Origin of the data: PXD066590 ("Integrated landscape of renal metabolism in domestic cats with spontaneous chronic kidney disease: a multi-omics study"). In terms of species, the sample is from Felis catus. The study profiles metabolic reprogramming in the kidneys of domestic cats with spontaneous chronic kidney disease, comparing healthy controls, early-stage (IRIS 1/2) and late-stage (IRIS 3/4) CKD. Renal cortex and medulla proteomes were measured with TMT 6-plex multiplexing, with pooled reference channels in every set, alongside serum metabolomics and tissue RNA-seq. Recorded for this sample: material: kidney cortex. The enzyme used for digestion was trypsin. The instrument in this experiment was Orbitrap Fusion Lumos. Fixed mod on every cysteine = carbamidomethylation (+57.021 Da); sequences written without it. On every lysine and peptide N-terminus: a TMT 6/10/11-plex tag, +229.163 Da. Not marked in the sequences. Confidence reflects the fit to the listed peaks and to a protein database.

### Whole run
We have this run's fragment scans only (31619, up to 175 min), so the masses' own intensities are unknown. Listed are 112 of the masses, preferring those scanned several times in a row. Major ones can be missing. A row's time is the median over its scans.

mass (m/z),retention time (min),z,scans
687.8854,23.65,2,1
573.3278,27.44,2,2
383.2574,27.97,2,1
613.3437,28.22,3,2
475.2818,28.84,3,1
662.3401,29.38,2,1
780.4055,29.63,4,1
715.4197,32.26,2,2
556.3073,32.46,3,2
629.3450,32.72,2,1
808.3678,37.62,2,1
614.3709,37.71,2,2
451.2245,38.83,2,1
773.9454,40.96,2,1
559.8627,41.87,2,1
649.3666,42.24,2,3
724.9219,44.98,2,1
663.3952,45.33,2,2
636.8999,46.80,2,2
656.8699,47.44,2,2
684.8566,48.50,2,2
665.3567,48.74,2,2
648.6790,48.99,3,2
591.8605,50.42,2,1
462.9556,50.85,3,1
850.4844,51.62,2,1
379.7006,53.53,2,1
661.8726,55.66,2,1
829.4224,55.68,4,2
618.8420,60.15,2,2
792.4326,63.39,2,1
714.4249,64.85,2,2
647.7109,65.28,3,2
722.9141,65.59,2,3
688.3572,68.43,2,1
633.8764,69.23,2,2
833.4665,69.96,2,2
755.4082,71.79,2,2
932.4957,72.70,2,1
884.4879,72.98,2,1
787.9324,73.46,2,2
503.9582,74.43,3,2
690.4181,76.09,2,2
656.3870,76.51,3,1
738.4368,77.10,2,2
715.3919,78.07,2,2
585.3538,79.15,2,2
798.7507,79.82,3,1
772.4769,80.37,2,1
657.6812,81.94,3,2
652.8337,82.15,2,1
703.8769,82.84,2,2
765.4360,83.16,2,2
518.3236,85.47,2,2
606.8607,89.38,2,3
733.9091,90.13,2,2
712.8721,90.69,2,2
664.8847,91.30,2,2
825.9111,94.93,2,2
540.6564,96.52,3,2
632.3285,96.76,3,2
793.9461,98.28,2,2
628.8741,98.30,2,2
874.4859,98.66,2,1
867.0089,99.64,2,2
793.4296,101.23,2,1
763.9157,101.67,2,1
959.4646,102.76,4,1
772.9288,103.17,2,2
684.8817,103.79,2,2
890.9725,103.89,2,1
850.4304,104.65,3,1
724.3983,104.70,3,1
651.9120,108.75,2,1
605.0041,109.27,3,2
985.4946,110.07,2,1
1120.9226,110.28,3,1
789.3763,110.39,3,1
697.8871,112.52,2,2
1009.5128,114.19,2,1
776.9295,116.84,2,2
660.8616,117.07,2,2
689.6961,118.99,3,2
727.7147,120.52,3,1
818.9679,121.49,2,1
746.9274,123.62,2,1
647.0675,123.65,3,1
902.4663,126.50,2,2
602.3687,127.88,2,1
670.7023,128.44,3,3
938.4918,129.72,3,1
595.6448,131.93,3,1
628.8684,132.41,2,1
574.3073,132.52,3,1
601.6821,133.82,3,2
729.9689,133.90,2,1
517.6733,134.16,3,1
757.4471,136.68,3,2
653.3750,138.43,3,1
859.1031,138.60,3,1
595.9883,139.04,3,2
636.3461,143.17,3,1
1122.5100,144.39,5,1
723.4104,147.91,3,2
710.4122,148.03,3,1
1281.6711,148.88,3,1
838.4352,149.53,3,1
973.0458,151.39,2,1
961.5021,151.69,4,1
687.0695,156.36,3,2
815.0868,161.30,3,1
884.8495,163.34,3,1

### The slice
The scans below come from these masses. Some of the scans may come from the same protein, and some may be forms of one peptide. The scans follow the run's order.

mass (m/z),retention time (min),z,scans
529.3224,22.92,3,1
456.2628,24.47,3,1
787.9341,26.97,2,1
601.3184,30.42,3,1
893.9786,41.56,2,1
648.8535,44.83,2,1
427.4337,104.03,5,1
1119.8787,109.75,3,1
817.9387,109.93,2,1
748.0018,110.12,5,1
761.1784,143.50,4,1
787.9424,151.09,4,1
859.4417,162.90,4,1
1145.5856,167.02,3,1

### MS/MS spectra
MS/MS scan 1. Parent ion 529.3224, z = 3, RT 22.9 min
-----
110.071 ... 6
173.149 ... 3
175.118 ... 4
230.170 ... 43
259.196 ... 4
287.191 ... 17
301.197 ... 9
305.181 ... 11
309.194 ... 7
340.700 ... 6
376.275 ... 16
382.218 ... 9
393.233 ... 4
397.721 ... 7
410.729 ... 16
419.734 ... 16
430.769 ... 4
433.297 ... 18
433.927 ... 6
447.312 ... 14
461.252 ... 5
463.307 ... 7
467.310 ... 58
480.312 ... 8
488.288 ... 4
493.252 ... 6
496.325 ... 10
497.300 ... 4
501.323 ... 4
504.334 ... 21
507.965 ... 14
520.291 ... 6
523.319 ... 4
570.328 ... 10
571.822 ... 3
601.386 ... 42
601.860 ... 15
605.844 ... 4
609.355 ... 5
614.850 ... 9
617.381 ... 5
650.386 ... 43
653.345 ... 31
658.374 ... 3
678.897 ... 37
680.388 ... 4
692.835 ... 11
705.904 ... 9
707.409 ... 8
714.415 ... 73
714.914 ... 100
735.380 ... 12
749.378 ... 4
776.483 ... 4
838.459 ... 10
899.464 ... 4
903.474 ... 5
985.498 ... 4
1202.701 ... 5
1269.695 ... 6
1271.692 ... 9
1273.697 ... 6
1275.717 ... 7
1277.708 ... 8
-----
Annotation:
376.275,y1+ +K
447.312,y2+ +A
467.310,y4++ +KE
601.860,y7++ +PGD
650.386,y8++ +P
433.927,y8+++
287.191,b1+ +G
653.345,b5+
570.328,b7++ +KE
605.844,b8++ +A
259.196,a1+
523.319,precursor-H2O+++
230.170,whole tag
Candidates, best first: {"GPPGDKEAK": "99%"}

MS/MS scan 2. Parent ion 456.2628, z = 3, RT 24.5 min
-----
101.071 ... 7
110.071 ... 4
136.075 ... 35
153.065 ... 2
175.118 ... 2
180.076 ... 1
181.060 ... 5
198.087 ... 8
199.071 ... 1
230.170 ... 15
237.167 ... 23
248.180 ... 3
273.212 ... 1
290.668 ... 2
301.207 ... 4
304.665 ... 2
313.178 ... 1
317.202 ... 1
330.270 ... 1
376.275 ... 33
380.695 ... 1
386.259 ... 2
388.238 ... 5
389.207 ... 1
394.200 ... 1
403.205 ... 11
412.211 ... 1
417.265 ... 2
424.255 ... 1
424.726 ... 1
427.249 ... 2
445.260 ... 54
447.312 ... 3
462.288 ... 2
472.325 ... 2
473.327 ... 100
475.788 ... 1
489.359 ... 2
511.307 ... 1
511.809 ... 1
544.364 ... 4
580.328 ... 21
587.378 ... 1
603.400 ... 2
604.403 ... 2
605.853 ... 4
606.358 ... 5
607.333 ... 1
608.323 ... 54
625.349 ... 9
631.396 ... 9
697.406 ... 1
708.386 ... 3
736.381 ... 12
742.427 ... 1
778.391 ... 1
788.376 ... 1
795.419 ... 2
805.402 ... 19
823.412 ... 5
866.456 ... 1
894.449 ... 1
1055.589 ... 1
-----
Annotation:
376.275,y1+ +K
473.327,y2+ +P
237.167,y2++
544.364,y3+ +A
631.396,y4+ +S
301.207,b1+ +A
388.238,b2+ +S
445.260,b3+ +G
608.323,b4+ +Y
736.381,b5+ +Q
823.412,b6+ +S
894.449,b7+ +A
742.427,y5-NH3+
427.249,b3-H2O+
805.402,b6-H2O+
273.212,a1+
417.265,a3+
580.328,a4+
708.386,a5+
795.419,a6+
866.456,a7+
101.071,immonium Q
136.075,immonium Y
230.170,whole tag
Candidates, best first: {"ASGYQSAPK": "99%"}

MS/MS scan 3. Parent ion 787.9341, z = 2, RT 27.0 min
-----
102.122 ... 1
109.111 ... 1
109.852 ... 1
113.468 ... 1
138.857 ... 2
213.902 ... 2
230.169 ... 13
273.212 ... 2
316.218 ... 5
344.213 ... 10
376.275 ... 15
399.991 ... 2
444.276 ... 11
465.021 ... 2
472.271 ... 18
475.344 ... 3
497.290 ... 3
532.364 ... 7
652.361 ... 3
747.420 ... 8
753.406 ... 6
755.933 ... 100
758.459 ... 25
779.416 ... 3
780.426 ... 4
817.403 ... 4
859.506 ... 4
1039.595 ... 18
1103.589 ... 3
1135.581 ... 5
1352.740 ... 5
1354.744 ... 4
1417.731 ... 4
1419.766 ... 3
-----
Annotation:
376.275,y1+ +K
475.344,y2+ +V
532.364,y3+ +G
758.459,y5+ +PE
859.506,y6+ +T
1103.589,y8+ +PM(+15.99)
344.213,b1+ +N
472.271,b2+ +Q
817.403,b5+ +PM(+15.99)T
1039.595,y8-CH4SO+
652.361,b4-CH4SO+
753.406,b5-CH4SO+
316.218,a1+
444.276,a2+
755.933,precursor-CH4SO++
779.416,precursor-NH3++
230.169,whole tag
Candidates, best first: {"NQPM(+15.99)TPEGVK": "99%"}

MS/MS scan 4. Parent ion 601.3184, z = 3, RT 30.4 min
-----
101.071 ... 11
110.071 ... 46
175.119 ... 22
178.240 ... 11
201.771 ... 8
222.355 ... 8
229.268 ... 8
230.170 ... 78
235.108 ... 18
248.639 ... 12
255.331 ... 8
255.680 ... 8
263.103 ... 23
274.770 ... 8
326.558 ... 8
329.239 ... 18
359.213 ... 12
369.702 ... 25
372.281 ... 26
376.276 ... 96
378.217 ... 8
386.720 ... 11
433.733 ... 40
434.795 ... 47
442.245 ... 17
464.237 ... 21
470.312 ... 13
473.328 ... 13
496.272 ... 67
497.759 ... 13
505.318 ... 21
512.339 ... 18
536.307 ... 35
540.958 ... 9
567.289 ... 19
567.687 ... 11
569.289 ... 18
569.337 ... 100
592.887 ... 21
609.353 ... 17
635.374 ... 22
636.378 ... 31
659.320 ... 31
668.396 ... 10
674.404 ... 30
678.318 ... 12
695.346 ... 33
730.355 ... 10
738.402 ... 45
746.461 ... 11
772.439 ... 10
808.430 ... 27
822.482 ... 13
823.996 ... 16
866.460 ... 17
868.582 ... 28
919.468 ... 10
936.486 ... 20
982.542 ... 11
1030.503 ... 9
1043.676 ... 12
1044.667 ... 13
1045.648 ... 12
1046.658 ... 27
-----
Annotation:
175.119,y1+ +R
567.289,y4+ +TYQ
695.346,y5+ +Q
808.430,y6+ +I
936.486,y7+ +Q
359.213,b1+ +E
496.272,b2+ +H
248.639,b2++
609.353,b3+ +I
738.402,b4+ +E
369.702,b4++
866.460,b5+ +Q
433.733,b5++
497.759,b6++ +Q
678.318,y5-NH3+
919.468,y7-NH3+
101.071,immonium Q
110.071,immonium H
230.170,whole tag
Candidates, best first: {"EHIEQQIQTYQR": "99%"}

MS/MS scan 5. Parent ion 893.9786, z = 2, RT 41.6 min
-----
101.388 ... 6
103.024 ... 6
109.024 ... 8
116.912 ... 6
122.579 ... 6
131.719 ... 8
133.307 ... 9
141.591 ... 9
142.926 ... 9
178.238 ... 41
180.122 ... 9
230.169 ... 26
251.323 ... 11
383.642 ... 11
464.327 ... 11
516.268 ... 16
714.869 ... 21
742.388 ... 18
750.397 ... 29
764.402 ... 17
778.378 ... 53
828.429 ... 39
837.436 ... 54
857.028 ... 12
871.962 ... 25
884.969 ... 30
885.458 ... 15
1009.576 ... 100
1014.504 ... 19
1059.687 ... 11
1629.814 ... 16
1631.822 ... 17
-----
Annotation:
1009.576,y10+
778.378,b6+
516.268,b8++ +PR
714.869,b13++
764.402,b14++ +V
828.429,b15++ +Q
1014.504,b8-NH3+
884.969,precursor-H2O++
885.458,precursor-NH3++
230.169,whole tag
Candidates, best first: {"SGSTSEPRPAGATVQL": "90%"}

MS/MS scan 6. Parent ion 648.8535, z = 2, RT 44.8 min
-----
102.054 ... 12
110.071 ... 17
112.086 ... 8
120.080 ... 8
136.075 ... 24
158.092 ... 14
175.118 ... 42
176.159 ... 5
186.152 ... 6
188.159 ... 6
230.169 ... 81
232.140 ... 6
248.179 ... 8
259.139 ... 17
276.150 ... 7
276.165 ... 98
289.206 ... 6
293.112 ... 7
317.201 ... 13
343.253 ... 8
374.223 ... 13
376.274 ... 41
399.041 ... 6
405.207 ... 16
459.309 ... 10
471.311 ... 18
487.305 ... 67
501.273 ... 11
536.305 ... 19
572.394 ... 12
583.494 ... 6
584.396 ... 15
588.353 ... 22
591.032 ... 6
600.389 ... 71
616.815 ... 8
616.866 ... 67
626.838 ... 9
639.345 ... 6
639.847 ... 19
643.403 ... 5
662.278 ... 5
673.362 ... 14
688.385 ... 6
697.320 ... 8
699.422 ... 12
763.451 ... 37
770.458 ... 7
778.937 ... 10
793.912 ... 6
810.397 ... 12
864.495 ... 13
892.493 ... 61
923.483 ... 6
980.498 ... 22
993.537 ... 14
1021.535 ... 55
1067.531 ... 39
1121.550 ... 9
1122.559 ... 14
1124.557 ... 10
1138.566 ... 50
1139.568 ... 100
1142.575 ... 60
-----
Annotation:
175.118,y1+ +R
276.165,y2+ +T
405.207,y3+ +E
810.397,y6+ +IYE
923.483,y7+ +L
980.498,y8+ +G
317.201,b1+ +S
374.223,b2+ +G
487.305,b3+ +L
600.389,b4+ +I
763.451,b5+ +Y
892.493,b6+ +E
1021.535,b7+ +E
158.092,y1-NH3+
259.139,y2-NH3+
289.206,a1+
459.309,a3+
572.394,a4+
864.495,a6+
993.537,a7+
639.847,precursor-H2O++
293.112,internal-YE
102.054,immonium E
112.086,immonium R-NH3
136.075,immonium Y
230.169,whole tag
Candidates, best first: {"SGLIYEETR": "99%"}

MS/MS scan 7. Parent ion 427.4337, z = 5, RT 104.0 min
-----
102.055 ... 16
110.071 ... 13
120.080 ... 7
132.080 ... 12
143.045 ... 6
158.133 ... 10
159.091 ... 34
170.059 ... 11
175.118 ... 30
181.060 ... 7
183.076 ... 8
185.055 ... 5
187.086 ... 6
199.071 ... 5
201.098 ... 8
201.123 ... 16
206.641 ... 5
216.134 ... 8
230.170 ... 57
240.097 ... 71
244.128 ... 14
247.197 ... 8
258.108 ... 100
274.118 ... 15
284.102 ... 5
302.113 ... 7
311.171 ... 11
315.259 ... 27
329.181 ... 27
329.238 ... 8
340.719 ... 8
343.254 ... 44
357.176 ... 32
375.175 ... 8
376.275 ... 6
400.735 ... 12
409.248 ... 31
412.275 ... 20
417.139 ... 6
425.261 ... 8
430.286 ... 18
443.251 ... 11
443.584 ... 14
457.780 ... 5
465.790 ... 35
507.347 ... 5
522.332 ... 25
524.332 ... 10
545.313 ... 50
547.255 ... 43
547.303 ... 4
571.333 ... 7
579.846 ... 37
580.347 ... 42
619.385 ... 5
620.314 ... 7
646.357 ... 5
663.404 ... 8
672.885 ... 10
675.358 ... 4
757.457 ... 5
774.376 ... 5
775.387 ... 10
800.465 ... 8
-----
Annotation:
175.118,y1+ +R
425.261,y3+ +HL
524.332,y4+ +V
340.719,y5++ +R
409.248,y6++ +H
465.790,y7++ +I
522.332,y8++ +I
579.846,y9++ +D
672.885,y10++ +W
343.254,b1+ +I
430.286,b2+ +S
545.313,b3+ +D
663.404,y5-NH3+
800.465,y6-NH3+
400.735,y6-NH3++
571.333,y9-NH3++
412.275,b2-H2O+
315.259,a1+
417.139,internal-DWD
102.055,immonium E
110.071,immonium H
159.091,immonium W
230.170,whole tag
580.347,y9++ isotope
Candidates, best first: {"ISDEDWDIIHRVHLR": "99%"}

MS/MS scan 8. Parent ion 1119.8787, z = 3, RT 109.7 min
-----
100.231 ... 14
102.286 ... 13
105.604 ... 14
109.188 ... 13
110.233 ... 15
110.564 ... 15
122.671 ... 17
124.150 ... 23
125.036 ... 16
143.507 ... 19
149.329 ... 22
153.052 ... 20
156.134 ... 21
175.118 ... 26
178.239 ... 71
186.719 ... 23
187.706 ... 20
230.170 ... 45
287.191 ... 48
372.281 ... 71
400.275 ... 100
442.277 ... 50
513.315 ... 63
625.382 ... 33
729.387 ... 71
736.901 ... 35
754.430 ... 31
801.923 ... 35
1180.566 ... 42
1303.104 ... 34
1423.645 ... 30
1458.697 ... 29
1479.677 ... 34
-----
Annotation:
175.118,y1+ +R
442.277,y4+ +PGI
513.315,y5+ +A
729.387,y7+ +SE
736.901,y12++
1180.566,y19++
1479.677,y24++
287.191,b1+ +G
400.275,b2+ +L
625.382,b4+ +PQ
754.430,b5+ +E
372.281,a2+
230.170,whole tag
Candidates, best first: {"GLPQEEDEELEEEEAAKEDSEAPGIR": "90%"}

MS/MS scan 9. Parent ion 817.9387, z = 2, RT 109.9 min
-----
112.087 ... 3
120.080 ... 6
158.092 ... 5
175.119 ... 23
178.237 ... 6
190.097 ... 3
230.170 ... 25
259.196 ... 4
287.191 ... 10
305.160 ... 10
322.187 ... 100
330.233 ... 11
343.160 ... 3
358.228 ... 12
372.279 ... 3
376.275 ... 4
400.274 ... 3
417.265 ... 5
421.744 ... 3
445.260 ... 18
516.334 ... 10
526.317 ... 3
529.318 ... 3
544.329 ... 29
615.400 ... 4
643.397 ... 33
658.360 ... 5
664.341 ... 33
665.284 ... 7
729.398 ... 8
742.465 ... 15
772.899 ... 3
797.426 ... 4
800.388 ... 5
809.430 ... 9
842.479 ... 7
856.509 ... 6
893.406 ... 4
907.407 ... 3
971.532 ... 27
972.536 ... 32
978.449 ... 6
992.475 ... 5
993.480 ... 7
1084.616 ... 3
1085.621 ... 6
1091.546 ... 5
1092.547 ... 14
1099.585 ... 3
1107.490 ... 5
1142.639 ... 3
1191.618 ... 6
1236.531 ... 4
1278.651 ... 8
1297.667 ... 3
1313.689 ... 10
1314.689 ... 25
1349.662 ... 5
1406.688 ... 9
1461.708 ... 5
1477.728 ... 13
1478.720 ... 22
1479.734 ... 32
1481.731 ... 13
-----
Annotation:
175.119,y1+ +R
322.187,y2+ +F
664.341,y6+
893.406,y8+ +ND
992.475,y9+ +V
1091.546,y10+ +V
287.191,b1+ +G
358.228,b2+ +A
445.260,b3+ +S
544.329,b4+ +V
643.397,b5+ +V
742.465,b6+ +V
856.509,b7+ +N
971.532,b8+ +D
1084.616,b9+ +L
1313.689,b12+ +GGD
158.092,y1-NH3+
305.160,y2-NH3+
526.317,b4-H2O+
259.196,a1+
330.233,a2+
417.265,a3+
516.334,a4+
615.400,a5+
809.430,precursor-NH3++
343.160,internal-NDL
112.087,immonium R-NH3
120.080,immonium F
230.170,whole tag
972.536,b8+ isotope
Candidates, best first: {"GASVVVNDLGGDFR": "99%"}

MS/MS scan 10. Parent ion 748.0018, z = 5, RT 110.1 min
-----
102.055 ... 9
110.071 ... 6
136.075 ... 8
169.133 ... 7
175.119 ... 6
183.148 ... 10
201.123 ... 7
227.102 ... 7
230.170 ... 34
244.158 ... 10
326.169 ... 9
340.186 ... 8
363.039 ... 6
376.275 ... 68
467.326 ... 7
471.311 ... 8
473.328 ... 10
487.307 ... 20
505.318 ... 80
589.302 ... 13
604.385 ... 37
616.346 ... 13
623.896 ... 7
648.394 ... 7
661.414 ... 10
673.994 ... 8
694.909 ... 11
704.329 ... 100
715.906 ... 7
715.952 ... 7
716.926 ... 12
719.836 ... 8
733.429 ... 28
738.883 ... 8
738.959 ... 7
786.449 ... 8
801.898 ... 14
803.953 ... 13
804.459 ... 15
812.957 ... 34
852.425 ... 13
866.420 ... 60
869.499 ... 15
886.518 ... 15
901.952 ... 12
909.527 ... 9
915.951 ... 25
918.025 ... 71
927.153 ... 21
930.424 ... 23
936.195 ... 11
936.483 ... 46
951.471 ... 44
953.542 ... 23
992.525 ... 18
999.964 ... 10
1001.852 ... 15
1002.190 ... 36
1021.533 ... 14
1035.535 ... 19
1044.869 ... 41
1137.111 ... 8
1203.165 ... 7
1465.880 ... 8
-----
Annotation:
376.275,y1+ +K
505.318,y2+ +E
604.385,y3+ +V
733.429,y4+ +E
648.394,y9++
812.957,y12++ +EAE
869.499,y13++ +L
918.025,y14++ +P
953.542,y15++ +A
936.195,y21+++
589.302,b3+ +ETE
704.329,b4+ +D
930.424,b6+ +PE
801.898,b10++
866.420,b11++ +E
915.951,b12++ +V
951.471,b13++ +A
936.483,b21+++
1001.852,b23+++ +PV
1044.869,b24+++ +E
487.307,y2-H2O+
244.158,y2-H2O++
803.953,y12-H2O++
227.102,internal-PE
326.169,internal-PVE
340.186,internal-PLE
616.346,internal-EEK
102.055,immonium E
230.170,whole tag
804.459,y12-H2O++ isotope
1002.190,b23+++ isotope
Candidates, best first: {"ETEDPEGEEKEVAPLEAERPLPVEVEK": "99%"}

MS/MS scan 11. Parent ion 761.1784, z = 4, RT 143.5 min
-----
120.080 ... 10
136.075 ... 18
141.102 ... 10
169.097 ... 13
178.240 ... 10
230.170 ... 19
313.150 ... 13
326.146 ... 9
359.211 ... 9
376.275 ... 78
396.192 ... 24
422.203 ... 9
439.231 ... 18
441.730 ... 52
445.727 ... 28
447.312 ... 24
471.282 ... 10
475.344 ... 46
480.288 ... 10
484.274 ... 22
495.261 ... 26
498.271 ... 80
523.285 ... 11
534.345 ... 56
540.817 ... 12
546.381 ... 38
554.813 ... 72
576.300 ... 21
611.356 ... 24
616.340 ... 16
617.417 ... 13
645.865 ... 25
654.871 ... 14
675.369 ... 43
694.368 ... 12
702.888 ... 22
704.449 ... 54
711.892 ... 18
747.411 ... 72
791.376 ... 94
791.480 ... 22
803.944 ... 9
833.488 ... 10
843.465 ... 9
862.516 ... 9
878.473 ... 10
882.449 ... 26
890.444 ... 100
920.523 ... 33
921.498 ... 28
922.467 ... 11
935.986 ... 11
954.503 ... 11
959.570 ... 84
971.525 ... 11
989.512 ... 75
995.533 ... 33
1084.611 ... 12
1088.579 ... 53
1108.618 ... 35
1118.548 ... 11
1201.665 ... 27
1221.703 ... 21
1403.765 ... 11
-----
Annotation:
376.275,y1+ +K
447.312,y2+ +A
534.345,y3+ +S
704.449,y5+ +GI
791.480,y6+ +S
862.516,y7+ +A
959.570,y8+ +P
480.288,y8++
882.449,b6+
441.730,b6++
995.533,b7+ +I
498.271,b7++
1108.618,b8+ +I
554.813,b8++
1221.703,b9+ +I
611.356,b9++
654.871,b10++ +S
711.892,b11++ +N
747.411,b12++ +A
878.473,b14++ +YV
935.986,b15++ +D
471.282,y8-H2O++
645.865,b10-H2O++
702.888,b11-H2O++
141.102,internal-PA-CO
169.097,internal-PA
313.150,internal-PASG
136.075,immonium Y
230.170,whole tag
Candidates, best first: {"IHETGDIIISNAYVDLVPASGISAK": "99%"}

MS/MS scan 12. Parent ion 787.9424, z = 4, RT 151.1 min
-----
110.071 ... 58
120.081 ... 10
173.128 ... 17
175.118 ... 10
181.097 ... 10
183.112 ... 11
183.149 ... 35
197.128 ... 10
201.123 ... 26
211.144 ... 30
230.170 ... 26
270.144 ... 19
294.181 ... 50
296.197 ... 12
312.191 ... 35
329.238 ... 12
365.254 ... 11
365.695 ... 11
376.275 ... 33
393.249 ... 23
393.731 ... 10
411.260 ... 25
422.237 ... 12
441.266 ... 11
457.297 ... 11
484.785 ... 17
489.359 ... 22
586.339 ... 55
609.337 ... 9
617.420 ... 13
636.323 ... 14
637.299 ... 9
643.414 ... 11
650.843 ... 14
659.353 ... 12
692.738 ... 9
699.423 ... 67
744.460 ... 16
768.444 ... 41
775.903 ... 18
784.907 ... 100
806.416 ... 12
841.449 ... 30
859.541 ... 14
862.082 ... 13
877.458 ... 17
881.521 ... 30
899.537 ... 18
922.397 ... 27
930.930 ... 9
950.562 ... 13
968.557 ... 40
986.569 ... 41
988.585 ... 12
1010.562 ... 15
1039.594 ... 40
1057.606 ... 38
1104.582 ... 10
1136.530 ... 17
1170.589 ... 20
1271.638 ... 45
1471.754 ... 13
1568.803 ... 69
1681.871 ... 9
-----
Annotation:
175.118,y1+ +R
643.414,y5+
744.460,y6+ +T
881.521,y7+ +H
441.266,y7++
1010.562,y8+ +E
1170.589,y9+ +C
1271.638,y10+ +T
636.323,y10++
1471.754,y12+ +TV
1568.803,y13+ +P
784.907,y13++
841.449,y14++ +L
329.238,b1+ +V
457.297,b2+ +Q
586.339,b3+ +E
699.423,b4+ +L
899.537,b6+ +SL
986.569,b7+ +S
1057.606,b8+ +A
775.903,y13-H2O++
768.444,b5-H2O+
968.557,b7-H2O+
1039.594,b8-H2O+
173.128,internal-LS-CO
183.112,internal-LS-H2O
183.149,internal-PL-CO
201.123,internal-LS
211.144,internal-PL
294.181,internal-PLT-H2O
312.191,internal-PLT
411.260,internal-PLTV
110.071,immonium H
230.170,whole tag
Candidates, best first: {"VQELSLSAPLTVLPTVTCEHTIEILR": "99%"}

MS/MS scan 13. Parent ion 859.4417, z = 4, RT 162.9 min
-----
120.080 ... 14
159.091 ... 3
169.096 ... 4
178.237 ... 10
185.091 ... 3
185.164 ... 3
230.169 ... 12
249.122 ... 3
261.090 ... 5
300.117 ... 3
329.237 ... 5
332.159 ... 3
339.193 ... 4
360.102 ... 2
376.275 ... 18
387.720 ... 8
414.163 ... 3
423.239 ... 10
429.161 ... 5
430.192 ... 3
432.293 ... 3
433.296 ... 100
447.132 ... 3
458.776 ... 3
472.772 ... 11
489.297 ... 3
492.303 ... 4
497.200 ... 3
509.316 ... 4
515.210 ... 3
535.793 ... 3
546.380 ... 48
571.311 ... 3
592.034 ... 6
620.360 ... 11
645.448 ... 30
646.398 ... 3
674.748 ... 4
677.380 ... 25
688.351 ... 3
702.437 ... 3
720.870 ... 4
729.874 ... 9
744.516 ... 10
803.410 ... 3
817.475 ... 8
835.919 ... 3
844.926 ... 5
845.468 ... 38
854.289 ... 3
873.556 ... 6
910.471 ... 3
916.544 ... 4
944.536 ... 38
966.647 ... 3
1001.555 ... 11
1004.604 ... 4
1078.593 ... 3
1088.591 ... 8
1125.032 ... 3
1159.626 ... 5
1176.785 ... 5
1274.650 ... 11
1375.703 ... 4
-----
Annotation:
376.275,y1+ +K
433.296,y2+ +G
546.380,y3+ +L
645.448,y4+ +V
744.516,y5+ +V
873.556,y6+ +E
1004.604,y7+ +M
329.237,b1+ +V
492.303,b2+ +Y
620.360,b3+ +Q
677.380,b4+ +G
845.468,b6+ +PA
944.536,b7+ +V
1001.555,b8+ +G
1088.591,b9+ +S
1159.626,b10+ +A
1274.650,b11+ +D
1375.703,b12+ +T
817.475,a6+
916.544,a7+
169.096,internal-PA
249.122,internal-TF
261.090,internal-ME
360.102,internal-DED
447.132,internal-SDED
120.080,immonium F
230.169,whole tag
Candidates, best first: {"VYQGPAVGSADTTFTLSDEDFMEVVLGK": "99%"}

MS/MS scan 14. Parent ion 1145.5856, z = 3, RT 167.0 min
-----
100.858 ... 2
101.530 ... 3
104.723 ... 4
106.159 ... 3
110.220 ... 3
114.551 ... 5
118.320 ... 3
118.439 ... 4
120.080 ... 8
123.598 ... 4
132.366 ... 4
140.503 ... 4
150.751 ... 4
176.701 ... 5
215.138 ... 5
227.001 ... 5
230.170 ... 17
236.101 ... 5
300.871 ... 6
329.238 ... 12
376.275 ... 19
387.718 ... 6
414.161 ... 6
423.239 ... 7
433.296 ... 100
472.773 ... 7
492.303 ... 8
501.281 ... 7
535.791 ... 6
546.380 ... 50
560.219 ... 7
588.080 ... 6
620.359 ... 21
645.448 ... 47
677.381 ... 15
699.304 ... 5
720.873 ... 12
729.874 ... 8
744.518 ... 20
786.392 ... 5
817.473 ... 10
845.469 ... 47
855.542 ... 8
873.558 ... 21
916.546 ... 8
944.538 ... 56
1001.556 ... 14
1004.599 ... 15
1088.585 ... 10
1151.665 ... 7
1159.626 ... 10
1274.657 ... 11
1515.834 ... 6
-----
Same neutral mass as scan 13, in a different charge state, but 4 min later. The peaks in common include scan 13's b11+, y1+, y2+, y3+, y4+, y5+, y6+ and y7+.
Annotation:
376.275,y1+ +K
433.296,y2+ +G
546.380,y3+ +L
645.448,y4+ +V
744.518,y5+ +V
873.558,y6+ +E
1004.599,y7+ +M
1151.665,y8+ +F
329.238,b1+ +V
492.303,b2+ +Y
620.359,b3+ +Q
677.381,b4+ +G
845.469,b6+ +PA
944.538,b7+ +V
1001.556,b8+ +G
1088.585,b9+ +S
1159.626,b10+ +A
1274.657,b11+ +D
855.542,y6-H2O+
817.473,a6+
916.546,a7+
215.138,internal-TL
120.080,immonium F
230.170,whole tag
Candidates, best first: {"VYQGPAVGSADTTFTLSDEDFMEVVLGK": "99%"}

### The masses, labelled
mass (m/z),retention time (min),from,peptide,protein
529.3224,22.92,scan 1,GPPGDKEAK,CBS
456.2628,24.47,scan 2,ASGYQSAPK,HDGF
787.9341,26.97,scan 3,NQPM(+15.99)TPEGVK,HSD17B4
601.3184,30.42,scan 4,EHIEQQIQTYQR,EXOC7
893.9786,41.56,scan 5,SGSTSEPRPAGATVQL,CBS
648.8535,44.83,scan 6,SGLIYEETR,Histone H4 (A0ABI7YUK7)
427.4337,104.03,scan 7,ISDEDWDIIHRVHLR,HSD17B4
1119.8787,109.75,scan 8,GLPQEEDEELEEEEAAKEDSEAPGIR,HDGF
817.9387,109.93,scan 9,GASVVVNDLGGDFR,HSD17B4
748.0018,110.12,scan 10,ETEDPEGEEKEVAPLEAERPLPVEVEK,HDGF
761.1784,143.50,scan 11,IHETGDIIISNAYVDLVPASGISAK,HSD17B4
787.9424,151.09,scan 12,VQELSLSAPLTVLPTVTCEHTIEILR,CBS
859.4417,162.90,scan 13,VYQGPAVGSADTTFTLSDEDFMEVVLGK,HSD17B4
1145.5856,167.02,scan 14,VYQGPAVGSADTTFTLSDEDFMEVVLGK,HSD17B4

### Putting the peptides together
- Scans 1, 5 and 12: 3 peptides of Cystathionine beta-synthase (CBS, A0ABI7ZJQ5). These scans cover residues 270-278, 653-678 and 807-822 of its 822 residues.
- Scans 2, 8 and 10: 3 peptides of PWWP domain-containing protein (HDGF, A0ABI7X3L9). These scans cover residues 97-105, 171-197 and 209-234 of its 239 residues.
- Scans 3, 7, 9, 11, 13 and 14: 5 peptides of Hydroxysteroid 17-beta dehydrogenase 4 (HSD17B4, A0ABI7YJV5). These scans cover residues 34-47, 112-126, 262-271, 591-615 and 676-703 of its 737 residues.